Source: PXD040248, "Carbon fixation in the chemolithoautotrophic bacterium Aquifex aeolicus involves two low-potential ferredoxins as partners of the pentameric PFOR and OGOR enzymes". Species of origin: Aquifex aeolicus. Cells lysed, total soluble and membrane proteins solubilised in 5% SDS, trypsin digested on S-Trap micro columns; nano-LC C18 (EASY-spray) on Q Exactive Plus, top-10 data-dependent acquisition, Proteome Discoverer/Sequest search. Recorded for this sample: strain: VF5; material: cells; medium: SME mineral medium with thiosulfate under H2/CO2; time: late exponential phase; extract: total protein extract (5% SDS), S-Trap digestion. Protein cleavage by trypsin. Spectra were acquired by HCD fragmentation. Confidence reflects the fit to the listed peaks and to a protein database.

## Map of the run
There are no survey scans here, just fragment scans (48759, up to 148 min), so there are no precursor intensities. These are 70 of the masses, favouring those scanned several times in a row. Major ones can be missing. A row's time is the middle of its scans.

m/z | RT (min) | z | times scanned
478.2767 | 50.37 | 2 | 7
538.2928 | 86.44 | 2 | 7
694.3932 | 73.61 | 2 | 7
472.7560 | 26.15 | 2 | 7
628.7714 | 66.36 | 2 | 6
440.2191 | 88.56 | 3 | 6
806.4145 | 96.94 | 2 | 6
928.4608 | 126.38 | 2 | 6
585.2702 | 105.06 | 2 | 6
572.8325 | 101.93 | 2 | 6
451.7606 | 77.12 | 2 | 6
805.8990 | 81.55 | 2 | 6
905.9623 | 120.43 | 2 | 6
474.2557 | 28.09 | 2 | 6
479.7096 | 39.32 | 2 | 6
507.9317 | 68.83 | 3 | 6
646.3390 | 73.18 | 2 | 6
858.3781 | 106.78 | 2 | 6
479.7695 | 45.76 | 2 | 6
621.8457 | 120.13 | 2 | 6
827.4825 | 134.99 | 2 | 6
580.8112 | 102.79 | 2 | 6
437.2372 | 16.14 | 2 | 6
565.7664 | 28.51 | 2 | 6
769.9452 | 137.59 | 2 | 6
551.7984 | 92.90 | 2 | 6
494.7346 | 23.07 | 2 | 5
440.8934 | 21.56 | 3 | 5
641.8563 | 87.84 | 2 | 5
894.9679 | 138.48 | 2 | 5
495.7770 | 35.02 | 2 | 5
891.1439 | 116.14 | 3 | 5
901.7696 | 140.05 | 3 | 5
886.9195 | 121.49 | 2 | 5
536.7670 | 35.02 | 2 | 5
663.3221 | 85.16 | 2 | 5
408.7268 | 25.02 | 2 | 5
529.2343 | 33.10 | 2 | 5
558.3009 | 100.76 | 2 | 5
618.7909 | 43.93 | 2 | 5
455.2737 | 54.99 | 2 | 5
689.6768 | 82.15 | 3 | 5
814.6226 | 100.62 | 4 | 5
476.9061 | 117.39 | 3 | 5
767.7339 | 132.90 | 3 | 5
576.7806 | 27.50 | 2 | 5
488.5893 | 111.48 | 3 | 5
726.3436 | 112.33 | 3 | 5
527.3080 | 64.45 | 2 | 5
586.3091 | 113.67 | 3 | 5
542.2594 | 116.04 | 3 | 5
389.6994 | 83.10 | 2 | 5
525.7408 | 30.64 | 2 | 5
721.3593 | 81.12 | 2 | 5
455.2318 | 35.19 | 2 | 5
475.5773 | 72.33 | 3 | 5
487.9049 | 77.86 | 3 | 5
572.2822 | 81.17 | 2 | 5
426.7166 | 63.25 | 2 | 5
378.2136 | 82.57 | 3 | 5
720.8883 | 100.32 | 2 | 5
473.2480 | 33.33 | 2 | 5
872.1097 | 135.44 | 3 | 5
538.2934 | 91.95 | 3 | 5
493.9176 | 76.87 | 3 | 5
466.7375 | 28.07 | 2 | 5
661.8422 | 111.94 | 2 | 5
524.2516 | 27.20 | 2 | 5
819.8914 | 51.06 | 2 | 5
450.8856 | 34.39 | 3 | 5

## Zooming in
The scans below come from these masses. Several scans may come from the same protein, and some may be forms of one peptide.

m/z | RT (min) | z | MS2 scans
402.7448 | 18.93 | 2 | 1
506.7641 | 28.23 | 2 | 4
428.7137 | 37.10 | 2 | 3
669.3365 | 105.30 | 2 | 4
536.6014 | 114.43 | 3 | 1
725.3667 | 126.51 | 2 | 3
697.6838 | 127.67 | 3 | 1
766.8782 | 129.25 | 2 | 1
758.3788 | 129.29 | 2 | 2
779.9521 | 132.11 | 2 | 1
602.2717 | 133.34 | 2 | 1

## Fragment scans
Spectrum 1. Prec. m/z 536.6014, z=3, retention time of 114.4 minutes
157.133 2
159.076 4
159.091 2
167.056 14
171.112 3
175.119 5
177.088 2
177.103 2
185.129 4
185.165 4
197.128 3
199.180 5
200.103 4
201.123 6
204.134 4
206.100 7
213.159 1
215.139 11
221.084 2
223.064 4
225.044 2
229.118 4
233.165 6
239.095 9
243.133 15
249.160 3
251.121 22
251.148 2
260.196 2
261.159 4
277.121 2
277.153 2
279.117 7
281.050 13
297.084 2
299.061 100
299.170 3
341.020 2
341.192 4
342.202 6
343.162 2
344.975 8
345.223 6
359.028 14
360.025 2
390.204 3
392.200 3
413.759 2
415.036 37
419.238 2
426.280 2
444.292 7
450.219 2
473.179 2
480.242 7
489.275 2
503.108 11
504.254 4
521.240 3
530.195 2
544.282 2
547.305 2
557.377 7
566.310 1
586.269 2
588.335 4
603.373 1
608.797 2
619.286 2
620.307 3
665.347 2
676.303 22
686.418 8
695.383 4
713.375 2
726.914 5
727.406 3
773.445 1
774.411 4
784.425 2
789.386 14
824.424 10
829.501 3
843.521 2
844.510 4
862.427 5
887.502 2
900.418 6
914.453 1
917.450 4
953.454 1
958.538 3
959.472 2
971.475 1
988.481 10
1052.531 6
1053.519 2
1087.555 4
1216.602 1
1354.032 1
Suggested sequence: MFLEVAQLGDYHGK [confident, 99%]
Source protein: 2-C-methyl-D-erythritol 4-phosphate cytidylyltransferase (ispD, O67343)
Explained peaks:
ion	m/z
y2	204.134
a2	251.121
b2	279.117
int(VAQ)	299.170
y3	341.192
int(LEV)	342.202
int(FLE)	390.204
b3	392.200
y8-H2O^2	450.219
int(GDYH)	473.179
y4	504.254
b4	521.240
y10^2	544.282
y11^2	608.797
y5	619.286
b5	620.307
y12^2	665.347
y6	676.303
y7	789.386
y8-NH3	900.418
y8	917.450
y9-NH3	971.475
y9	988.481
y10	1087.555
y11	1216.602

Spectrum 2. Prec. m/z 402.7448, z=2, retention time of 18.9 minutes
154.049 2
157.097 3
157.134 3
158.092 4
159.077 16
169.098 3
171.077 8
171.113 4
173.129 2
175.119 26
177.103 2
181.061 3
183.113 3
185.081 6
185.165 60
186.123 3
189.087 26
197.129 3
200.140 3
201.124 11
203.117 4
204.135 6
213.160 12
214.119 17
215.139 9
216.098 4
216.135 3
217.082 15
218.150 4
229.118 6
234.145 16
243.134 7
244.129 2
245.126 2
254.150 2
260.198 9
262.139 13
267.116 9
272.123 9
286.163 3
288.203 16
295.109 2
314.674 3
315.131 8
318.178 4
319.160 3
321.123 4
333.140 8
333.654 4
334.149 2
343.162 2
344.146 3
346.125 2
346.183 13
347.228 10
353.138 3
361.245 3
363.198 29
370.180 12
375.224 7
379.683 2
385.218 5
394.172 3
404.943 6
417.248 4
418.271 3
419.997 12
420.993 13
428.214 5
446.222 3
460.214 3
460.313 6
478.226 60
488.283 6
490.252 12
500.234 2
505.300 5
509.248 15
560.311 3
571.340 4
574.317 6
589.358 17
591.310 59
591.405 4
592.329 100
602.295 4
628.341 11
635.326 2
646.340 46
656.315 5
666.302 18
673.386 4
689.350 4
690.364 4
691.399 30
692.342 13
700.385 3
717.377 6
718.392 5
Suggested sequence: IVSSGTLK [confident, 99%]
Source protein: Uncharacterized protein (aq_1442, O67430)
Explained peaks:
ion	m/z
a2	185.165
y4-NH3^2	201.124
b2	213.160
y2	260.198
int(SSGT)	333.140
y3	361.245
y4	418.271
y5	505.300
y6-H2O	574.317
y6	592.329
y7-H2O	673.386
y7	691.399
Another precursor seems to contribute: SEEIISK, 2+, precursor 403.22. Ions: b2 217.082, y2 234.145, b3 346.125, y3 347.228, y4 460.313, y5 589.358

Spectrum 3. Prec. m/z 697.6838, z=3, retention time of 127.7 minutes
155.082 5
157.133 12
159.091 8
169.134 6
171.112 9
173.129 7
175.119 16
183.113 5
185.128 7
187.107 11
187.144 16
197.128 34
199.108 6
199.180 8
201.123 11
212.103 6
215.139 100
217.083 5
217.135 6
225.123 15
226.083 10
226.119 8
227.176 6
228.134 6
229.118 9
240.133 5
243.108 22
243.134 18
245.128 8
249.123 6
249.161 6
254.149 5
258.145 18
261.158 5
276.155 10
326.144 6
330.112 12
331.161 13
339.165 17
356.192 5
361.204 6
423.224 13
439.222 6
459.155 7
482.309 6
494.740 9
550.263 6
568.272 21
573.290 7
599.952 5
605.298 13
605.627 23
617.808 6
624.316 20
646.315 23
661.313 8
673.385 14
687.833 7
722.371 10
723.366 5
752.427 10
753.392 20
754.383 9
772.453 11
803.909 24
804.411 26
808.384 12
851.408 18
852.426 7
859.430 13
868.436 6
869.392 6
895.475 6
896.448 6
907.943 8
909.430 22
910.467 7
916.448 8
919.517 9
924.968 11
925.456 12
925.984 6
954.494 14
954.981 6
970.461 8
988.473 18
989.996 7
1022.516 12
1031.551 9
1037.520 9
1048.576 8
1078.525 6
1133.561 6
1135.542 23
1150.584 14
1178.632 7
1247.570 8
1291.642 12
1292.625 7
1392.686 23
Suggested sequence: EINQTITGVFHEGEIFEK [confident, 99%]
Source protein: Uncharacterized protein (aq_1442, O67430)
Explained peaks:
ion	m/z
a2	215.139
b2-H2O	225.123
b2	243.134
y2-H2O	258.145
y2	276.155
b3-H2O	339.165
int(INQ)	356.192
y3	423.224
y8^2	494.740
y9^2	568.272
y10^2	617.808
y11^2	646.315
y12-H2O^2	687.833
y6	722.371
y13^2	753.392
y14^2	803.909
y14^2 isotope	804.411
y7	851.408
y15-NH3^2	859.430
y16-NH3^2	916.448
y16^2	924.968
y8-H2O	970.461
y8	988.473
y9	1135.542
y11	1291.642
y12	1392.686

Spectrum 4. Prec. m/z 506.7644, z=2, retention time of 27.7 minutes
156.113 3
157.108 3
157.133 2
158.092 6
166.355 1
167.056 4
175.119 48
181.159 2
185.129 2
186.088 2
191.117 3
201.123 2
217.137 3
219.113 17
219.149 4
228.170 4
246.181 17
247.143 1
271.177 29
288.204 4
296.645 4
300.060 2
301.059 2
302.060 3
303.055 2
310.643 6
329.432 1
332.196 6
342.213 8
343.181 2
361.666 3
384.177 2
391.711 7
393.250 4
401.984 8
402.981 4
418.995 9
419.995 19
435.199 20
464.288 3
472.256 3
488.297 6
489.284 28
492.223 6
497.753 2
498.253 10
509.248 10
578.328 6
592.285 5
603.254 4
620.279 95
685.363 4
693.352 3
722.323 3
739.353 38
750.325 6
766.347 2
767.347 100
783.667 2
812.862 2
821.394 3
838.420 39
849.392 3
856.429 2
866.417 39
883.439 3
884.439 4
Suggested sequence: RYDGQFVK [confident, 99%]
Source protein: Large ribosomal subunit protein bL27 (rpmA, O67650)
Explained peaks:
ion	m/z
int(GQ-CO)	158.092
int(GQ)	186.088
int(FV-CO)	219.149
y2-H2O	228.170
y2	246.181
int(FV)	247.143
b5^2	310.643
b6^2	384.177
y3	393.250
b3	435.199
b4	492.223
precursor-NH3^2	498.253
y5	578.328
a5	592.285
b5-NH3	603.254
b5	620.279
y6	693.352
a6	739.353
b6-NH3	750.325
b6	767.347
a7	838.420
b7-NH3	849.392
b7	866.417

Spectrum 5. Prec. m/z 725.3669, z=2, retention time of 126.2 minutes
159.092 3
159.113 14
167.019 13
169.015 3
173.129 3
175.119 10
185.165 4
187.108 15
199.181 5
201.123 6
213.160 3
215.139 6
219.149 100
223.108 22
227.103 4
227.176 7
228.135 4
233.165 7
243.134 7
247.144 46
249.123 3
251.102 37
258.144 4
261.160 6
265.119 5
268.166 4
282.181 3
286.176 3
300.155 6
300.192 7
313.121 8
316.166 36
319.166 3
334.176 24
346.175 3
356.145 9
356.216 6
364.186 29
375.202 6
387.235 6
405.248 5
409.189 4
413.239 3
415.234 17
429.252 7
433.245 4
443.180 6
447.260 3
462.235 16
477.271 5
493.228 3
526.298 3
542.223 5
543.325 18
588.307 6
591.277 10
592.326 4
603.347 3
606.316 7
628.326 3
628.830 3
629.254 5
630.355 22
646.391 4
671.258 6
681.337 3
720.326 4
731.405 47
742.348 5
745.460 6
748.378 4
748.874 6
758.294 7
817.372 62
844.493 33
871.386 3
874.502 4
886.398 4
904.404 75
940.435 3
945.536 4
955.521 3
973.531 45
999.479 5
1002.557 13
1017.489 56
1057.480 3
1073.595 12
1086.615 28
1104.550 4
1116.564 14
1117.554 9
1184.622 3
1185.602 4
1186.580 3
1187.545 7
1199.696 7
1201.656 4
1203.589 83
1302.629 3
Suggested sequence: FVSVLSPEEWEK [confident, 99%]
Source protein: Large ribosomal subunit protein bL27 (rpmA, O67650)
Explained peaks:
ion	m/z
Imm-W	159.092
int(VS-CO)	159.113
int(LS-CO)	173.129
int(VL-CO)	185.165
int(VS)	187.108
int(LS)	201.123
int(VL)	213.160
a2	219.149
int(PE)	227.103
b2	247.144
y2-H2O	258.144
int(VSV-H2O)	268.166
int(SVL-H2O)	282.181
int(VSV)	286.176
int(SVL)	300.192
b3-H2O	316.166
b3	334.176
int(PEE)	356.145
a4	405.248
y6^2	409.189
b4-H2O	415.234
b4	433.245
int(SPEE)	443.180
y3	462.235
int(PEEW)	542.223
y4	591.277
y5	720.326
y6	817.372
y7-H2O	886.398
y7	904.404
y8-H2O	999.479
y8	1017.489
y9	1116.564
y10	1203.589

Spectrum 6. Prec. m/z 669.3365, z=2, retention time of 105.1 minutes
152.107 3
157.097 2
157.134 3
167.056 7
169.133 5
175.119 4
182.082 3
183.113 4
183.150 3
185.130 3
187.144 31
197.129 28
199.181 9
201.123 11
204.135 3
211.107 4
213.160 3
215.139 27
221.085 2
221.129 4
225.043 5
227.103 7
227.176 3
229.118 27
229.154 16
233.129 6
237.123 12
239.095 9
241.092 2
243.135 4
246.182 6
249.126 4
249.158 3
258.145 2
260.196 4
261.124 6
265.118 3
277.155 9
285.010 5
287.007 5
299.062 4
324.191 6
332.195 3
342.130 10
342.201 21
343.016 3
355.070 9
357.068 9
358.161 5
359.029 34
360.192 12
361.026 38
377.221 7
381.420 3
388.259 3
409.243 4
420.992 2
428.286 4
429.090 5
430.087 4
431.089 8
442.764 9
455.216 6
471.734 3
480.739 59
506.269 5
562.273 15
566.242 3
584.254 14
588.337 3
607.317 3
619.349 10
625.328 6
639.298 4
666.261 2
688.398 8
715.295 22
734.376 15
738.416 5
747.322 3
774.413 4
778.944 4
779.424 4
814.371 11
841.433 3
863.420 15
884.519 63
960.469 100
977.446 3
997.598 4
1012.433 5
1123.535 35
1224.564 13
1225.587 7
Suggested sequence: ITYPEDLEMVK [confident, 99%]
Source protein: 2-C-methyl-D-erythritol 4-phosphate cytidylyltransferase (ispD, O67343)
Explained peaks:
ion	m/z
a2	187.144
b2-H2O	197.129
int(DL-CO)	201.123
b2	215.139
int(PE)	227.103
int(DL)	229.118
y2-NH3	229.154
int(YP-CO)	233.129
int(TY-CO)	237.123
int(LE)	243.135
y2	246.182
int(YP)	261.124
int(TY)	265.118
int(PED)	342.130
int(EDL)	358.161
b3-H2O	360.192
y3	377.221
int(PEDL)	455.216
y8-H2O^2	471.734
y8^2	480.739
y4	506.269
y9^2	562.273
int(PEDLE)	584.254
y5	619.349
int(PEDLEM)	715.295
y6	734.376
y7	863.420
y8	960.469
y9	1123.535

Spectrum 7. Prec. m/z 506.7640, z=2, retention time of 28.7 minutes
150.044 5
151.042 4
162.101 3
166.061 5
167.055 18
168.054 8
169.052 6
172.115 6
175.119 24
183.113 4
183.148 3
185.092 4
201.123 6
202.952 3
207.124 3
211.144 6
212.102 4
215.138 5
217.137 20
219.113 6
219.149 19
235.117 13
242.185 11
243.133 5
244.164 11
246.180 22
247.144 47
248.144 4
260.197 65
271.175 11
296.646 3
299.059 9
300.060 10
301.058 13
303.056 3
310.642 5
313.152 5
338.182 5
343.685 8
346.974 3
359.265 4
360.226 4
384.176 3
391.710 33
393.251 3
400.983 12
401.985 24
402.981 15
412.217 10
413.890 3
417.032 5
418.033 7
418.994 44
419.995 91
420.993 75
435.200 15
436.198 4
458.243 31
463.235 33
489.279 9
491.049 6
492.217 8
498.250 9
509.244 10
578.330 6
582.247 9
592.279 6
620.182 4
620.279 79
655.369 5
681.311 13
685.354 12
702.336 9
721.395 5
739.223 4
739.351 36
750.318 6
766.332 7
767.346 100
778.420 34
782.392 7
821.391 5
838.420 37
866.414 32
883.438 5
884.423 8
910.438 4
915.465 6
Same precursor as scan 4. Recurring here: that scan's b5, b5^2, b6, b6^2, b7, y2, y3 and y5.
Suggested sequence: RYDGQFVK [confident, 98%]
Source protein: Large ribosomal subunit protein bL27 (rpmA, O67650)
Explained peaks:
ion	m/z
y2	246.180
b5^2	310.642
b6^2	384.176
y3	393.251
b3	435.200
b4	492.217
precursor-NH3^2	498.250
y5	578.330
a5	592.279
b5	620.279
a6	739.351
b6-NH3	750.318
b6	767.346
a7	838.420
b7	866.414

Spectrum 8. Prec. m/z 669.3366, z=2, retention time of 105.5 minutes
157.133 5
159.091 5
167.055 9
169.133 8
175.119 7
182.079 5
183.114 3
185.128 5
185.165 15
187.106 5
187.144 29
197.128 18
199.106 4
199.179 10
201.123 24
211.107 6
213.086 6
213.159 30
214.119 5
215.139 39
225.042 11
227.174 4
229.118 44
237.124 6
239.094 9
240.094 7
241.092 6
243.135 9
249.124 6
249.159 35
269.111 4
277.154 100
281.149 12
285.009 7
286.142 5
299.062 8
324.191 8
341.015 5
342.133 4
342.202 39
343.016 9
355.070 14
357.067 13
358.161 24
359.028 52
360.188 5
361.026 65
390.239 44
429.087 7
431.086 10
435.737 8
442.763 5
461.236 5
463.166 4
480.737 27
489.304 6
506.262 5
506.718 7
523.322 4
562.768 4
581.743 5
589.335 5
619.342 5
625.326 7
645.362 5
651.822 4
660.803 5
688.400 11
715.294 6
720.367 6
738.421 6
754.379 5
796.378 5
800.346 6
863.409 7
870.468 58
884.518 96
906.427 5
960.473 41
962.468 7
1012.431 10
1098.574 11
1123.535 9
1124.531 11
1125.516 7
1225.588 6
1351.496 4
The same precursor as scan 6 and at about the same time. Recurring here: that scan's b2, y4, y5, y7, y8, y8^2 and y9.
Suggested sequence: ITYPEDLEMVK [fairly confident, 90%]
Source protein: 2-C-methyl-D-erythritol 4-phosphate cytidylyltransferase (ispD, O67343)
Explained peaks:
ion	m/z
a2	187.144
b2-H2O	197.128
b2	215.139
b3-H2O	360.188
y8^2	480.737
y4	506.262
y5	619.342
y7	863.409
y8	960.473
y9	1123.535
y9 isotope	1124.531

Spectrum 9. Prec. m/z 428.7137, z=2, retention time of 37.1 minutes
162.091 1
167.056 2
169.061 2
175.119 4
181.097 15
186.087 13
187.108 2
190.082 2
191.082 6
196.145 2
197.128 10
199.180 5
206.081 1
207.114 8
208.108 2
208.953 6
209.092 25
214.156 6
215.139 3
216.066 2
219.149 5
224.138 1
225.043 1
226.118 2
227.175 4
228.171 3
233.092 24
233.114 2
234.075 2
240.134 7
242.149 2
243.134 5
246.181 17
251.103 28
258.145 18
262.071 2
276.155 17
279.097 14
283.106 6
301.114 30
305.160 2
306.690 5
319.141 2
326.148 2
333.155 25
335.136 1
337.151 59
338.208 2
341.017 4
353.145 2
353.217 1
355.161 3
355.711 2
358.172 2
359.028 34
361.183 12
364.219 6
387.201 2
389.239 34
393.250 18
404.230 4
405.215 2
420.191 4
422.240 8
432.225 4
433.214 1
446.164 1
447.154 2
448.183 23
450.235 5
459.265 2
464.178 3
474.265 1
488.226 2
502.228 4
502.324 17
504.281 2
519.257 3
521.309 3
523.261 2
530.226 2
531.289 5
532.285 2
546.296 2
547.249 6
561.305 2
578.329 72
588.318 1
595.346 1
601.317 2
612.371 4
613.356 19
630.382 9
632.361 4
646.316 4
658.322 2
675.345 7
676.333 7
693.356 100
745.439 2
Relative to scan 7, the neutral mass is about 156.10 Da lighter. The peaks in common include scan 7's y2, y3 and y5. Shifted by that mass: scan 7's b3 to 279.097 (b2 here), b5 to 464.178 (b4 here).
Suggested sequence: YDGQFVK [confident, 99%]
Source protein: Large ribosomal subunit protein bL27 (rpmA, O67650)
Explained peaks:
ion	m/z
y2-H2O	228.171
y2	246.181
a2	251.103
b2	279.097
int(DGQ)	301.114
int(GQF)	333.155
y3	393.250
int(GQFV)	432.225
b4-H2O	446.164
b4-NH3	447.154
int(DGQF)	448.183
b4	464.178
y4-NH3	504.281
y4	521.309
y5-NH3	561.305
y5	578.329
y6-H2O	675.345
y6-NH3	676.333
y6	693.356
Another precursor seems to contribute: EPQILEK, 2+, precursor 428.74. Ions: y2 276.155, b3 355.161, y3 389.239, y4 502.324, y5 630.382

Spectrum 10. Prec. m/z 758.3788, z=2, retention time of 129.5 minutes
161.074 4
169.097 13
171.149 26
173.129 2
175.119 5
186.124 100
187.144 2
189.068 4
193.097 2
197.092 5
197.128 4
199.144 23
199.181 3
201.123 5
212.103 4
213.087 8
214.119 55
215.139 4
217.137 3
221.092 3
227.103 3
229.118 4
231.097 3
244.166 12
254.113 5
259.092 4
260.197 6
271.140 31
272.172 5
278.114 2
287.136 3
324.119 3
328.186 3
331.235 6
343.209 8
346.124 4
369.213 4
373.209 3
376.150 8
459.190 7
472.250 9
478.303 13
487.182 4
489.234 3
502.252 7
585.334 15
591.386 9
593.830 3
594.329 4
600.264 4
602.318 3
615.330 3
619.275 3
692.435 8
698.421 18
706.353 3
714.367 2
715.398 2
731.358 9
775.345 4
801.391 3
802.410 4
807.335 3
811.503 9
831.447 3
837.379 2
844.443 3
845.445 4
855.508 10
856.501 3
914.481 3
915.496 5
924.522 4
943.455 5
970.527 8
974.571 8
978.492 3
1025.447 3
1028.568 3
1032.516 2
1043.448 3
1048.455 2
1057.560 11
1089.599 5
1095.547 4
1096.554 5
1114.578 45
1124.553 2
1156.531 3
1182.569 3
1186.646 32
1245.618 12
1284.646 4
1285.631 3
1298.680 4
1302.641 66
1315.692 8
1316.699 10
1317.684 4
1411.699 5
Suggested sequence: NVGMGSDYTLFALK [confident, 99%]
Source protein: Large ribosomal subunit protein bL27 (rpmA, O67650)
Explained peaks:
ion	m/z
int(GM-CO)	161.074
a2	186.124
int(TL-CO)	187.144
int(GM)	189.068
b2-NH3	197.092
int(TL-H2O)	197.128
b2	214.119
int(TL)	215.139
b3-NH3	254.113
y2	260.197
b3	271.140
y3	331.235
y4	478.303
y5	591.386
y6	692.435
y8	970.527
y9	1057.560
y10	1114.578
y11	1245.618
y12	1302.641
Another precursor seems to contribute: VVEPDYLLLEAPR, 2+, precursor 757.42. Ions: y1 175.119, b2 199.144, y2 272.172, b3 328.186, y3 343.209, y4 472.250, y5 585.334, y6 698.421, y7 811.503, y8 974.571, y9 1089.599, y10 1186.646, y11 1315.692

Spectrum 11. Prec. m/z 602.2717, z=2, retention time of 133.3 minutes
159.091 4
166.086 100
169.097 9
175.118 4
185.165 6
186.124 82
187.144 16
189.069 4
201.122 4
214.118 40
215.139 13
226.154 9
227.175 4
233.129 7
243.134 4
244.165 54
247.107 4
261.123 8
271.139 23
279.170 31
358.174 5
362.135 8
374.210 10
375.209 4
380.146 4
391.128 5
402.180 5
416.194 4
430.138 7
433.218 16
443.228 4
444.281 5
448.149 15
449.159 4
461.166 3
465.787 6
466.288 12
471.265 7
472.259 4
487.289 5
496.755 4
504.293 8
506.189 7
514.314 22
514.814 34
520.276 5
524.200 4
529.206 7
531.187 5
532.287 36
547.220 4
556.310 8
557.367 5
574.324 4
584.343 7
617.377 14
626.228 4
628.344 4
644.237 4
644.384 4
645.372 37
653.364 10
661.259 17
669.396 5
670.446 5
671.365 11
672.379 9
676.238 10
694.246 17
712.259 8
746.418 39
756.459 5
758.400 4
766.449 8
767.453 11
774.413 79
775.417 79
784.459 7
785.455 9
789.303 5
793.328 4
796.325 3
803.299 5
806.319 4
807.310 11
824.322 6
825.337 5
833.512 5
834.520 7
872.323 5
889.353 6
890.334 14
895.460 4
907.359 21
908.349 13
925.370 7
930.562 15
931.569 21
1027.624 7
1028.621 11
Relative to scan 10, this peptide measures about 312.21 Da lighter. Shared peaks include that scan's b2 and b3. Shifted by that mass: scan 10's y4 to 166.086 (y1 here), y5 to 279.170 (y2 here).
Suggested sequence: NVGMGSDYTLF [confident, 99%]
Source protein: Large ribosomal subunit protein bL27 (rpmA, O67650)
Explained peaks:
ion	m/z
y1	166.086
a2	186.124
b2	214.118
b3	271.139
y2	279.170
int(DYT-H2O)	362.135
int(DYT)	380.146
int(MGSD)	391.128
b4	402.180
b6-NH3	529.206
b7-NH3	644.237
b7	661.259
a8	796.325
b8-H2O	806.319
b8	824.322
b9-H2O	907.359
b9-NH3	908.349
b9	925.370

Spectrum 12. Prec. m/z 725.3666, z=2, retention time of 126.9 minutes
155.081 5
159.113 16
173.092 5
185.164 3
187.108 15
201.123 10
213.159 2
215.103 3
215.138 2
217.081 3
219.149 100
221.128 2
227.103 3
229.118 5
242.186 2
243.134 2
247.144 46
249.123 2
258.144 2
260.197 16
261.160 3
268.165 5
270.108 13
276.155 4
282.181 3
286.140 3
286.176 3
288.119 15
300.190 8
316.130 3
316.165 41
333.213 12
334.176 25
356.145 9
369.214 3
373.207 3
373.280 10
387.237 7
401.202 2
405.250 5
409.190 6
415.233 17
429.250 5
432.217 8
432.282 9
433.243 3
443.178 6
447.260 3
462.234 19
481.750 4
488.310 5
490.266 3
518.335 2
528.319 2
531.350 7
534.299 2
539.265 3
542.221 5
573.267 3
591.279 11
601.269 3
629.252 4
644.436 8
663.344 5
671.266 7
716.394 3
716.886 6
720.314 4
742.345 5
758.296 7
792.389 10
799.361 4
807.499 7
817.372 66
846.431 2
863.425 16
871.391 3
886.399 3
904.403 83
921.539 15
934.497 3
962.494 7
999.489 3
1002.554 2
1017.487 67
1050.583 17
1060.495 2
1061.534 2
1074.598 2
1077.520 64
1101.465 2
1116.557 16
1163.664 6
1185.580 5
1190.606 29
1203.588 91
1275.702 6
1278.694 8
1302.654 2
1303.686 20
The same precursor as scan 5. Shared peaks include that scan's y4, y5, y6, y6^2, y7, y8, y9 and y10.
Suggested sequence: FVSVLSPEEWEK [confident, 99%]
Source protein: Large ribosomal subunit protein bL27 (rpmA, O67650)
Explained peaks:
ion	m/z
int(VS-CO)	159.113
int(VL-CO)	185.164
int(VS)	187.108
int(LS)	201.123
int(VL)	213.159
a2	219.149
int(PE)	227.103
b2	247.144
y2-H2O	258.144
int(VSV-H2O)	268.165
y2	276.155
int(SVL-H2O)	282.181
int(VSV)	286.176
int(SVL)	300.190
int(EW)	316.130
b3-H2O	316.165
b3	334.176
int(PEE)	356.145
a4	405.250
y6^2	409.190
b4-H2O	415.233
b4	433.243
int(SPEE)	443.178
y3	462.234
b5-H2O	528.319
int(PEEW)	542.221
y4-H2O	573.267
y4	591.279
int(PEEWE)	671.266
y5	720.314
y6-H2O	799.361
y6	817.372
y7-H2O	886.399
y7	904.403
y8	1017.487
y9	1116.557
y10-H2O	1185.580
y10	1203.588
y11	1302.654
Another precursor seems to contribute: RYTLEEAVDLLK, 2+, precursor 725.40. Ions: y2 260.197, y3 373.280, y4 488.310, b4 534.299, b5 663.344, b6 792.389, b7 863.425, b8 962.494, b9 1077.520, b10 1190.606, b11 1303.686

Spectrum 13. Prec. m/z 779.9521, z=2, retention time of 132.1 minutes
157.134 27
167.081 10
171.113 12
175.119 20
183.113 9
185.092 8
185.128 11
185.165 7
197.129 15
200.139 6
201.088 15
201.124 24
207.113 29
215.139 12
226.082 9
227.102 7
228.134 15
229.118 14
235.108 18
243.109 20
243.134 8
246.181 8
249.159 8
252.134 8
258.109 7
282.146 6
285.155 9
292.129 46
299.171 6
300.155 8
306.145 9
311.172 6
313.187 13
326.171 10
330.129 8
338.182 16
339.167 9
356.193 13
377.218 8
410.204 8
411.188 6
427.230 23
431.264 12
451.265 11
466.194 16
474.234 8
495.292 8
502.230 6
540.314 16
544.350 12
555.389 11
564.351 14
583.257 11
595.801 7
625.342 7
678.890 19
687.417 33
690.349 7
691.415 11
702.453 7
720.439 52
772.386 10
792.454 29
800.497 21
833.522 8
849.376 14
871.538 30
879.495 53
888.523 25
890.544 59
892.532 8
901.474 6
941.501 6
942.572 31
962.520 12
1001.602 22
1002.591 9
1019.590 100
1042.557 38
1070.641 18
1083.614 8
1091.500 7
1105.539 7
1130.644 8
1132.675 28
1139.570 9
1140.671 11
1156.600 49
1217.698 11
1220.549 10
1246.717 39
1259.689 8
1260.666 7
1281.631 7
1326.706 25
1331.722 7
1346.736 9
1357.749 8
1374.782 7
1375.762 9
Suggested sequence: AIQNIEGIGVLIYR [confident, 99%]
Source protein: Uncharacterized protein (aq_1442, O67430)
Explained peaks:
ion	m/z
a2	157.134
y1	175.119
b2	185.128
int(GIG)	228.134
b3	313.187
y2	338.182
int(IQN)	356.193
b4-NH3	410.204
b4	427.230
y3	451.265
b5	540.314
y4	564.351
y12-H2O^2	678.890
y6	720.439
y7	833.522
y8	890.544
y9	1019.590
y10	1132.675
y11	1246.717
y12-NH3	1357.749
y12	1374.782
Another precursor seems to contribute: EVAEELGEFPLVVK, 2+, precursor 779.92. Ions: b2 229.118, y2 246.181, b3 300.155, y5 555.389, y6 702.453, y8 888.523, y9 1001.602, y10 1130.644, y11 1259.689

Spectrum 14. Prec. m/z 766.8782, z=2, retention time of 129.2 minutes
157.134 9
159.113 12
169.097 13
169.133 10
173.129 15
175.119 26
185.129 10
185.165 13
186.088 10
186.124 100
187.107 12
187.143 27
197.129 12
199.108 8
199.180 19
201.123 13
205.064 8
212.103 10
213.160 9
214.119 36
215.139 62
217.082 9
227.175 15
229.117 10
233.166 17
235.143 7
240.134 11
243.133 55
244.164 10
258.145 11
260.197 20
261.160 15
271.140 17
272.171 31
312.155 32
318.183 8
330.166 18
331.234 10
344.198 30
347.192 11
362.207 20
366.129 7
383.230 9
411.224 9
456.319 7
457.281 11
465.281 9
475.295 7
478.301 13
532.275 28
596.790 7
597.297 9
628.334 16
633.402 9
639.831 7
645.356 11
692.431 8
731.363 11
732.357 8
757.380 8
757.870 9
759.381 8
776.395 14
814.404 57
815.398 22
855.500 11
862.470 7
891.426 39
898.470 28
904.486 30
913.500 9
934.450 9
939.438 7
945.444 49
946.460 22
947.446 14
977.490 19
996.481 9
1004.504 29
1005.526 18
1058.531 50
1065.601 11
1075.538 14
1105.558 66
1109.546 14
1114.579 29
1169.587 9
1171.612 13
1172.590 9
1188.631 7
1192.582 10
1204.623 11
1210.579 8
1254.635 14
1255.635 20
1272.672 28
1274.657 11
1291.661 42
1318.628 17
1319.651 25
Suggested sequence: NVGM[+15.9949]GSDYTLFALK picked at isotope +1 [fairly confident, 90%]
Source protein: Large ribosomal subunit protein bL27 (rpmA, O67650)
Explained peaks:
ion	m/z
a2	186.124
b2	214.119
y2	260.197
b3	271.140
y3	331.234
y4	478.301
y6	692.431
precursor-NH3^2	757.870
y7	855.500
y10	1114.579
y12-CH4SO	1254.635
y12-CH4SO isotope	1255.635
y12	1318.628

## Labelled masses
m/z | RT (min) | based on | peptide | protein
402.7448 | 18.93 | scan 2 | IVSSGTLK | Uncharacterized protein (O67430)
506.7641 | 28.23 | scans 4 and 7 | RYDGQFVK | rpmA
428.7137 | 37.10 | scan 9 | YDGQFVK | rpmA
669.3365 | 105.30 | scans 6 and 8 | ITYPEDLEMVK | ispD
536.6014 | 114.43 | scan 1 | MFLEVAQLGDYHGK | ispD
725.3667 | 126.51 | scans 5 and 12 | FVSVLSPEEWEK | rpmA
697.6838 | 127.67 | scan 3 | EINQTITGVFHEGEIFEK | Uncharacterized protein (O67430)
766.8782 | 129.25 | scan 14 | NVGM[+15.9949]GSDYTLFALK picked at isotope +1 | rpmA
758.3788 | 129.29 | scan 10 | NVGMGSDYTLFALK | rpmA
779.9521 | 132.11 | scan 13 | AIQNIEGIGVLIYR | Uncharacterized protein (O67430)
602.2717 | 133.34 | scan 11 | NVGMGSDYTLF | rpmA

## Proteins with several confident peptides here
- Scans 1, 6 and 8: 2 peptides of 2-C-methyl-D-erythritol 4-phosphate cytidylyltransferase (ispD, O67343). These scans cover residues 101-114 and 195-205 of its 213 residues.
- Scans 2, 3 and 13: 3 peptides of Uncharacterized protein (aq_1442, O67430). These scans cover residues 168-175, 233-246 and 353-370 of its 1054 residues.
- Scans 4, 5, 7, 9, 10, 11, 12 and 14: 5 peptides of Large ribosomal subunit protein bL27 (rpmA, O67650). These scans cover residues 25-32, 50-63 and 77-88 of its 98 residues.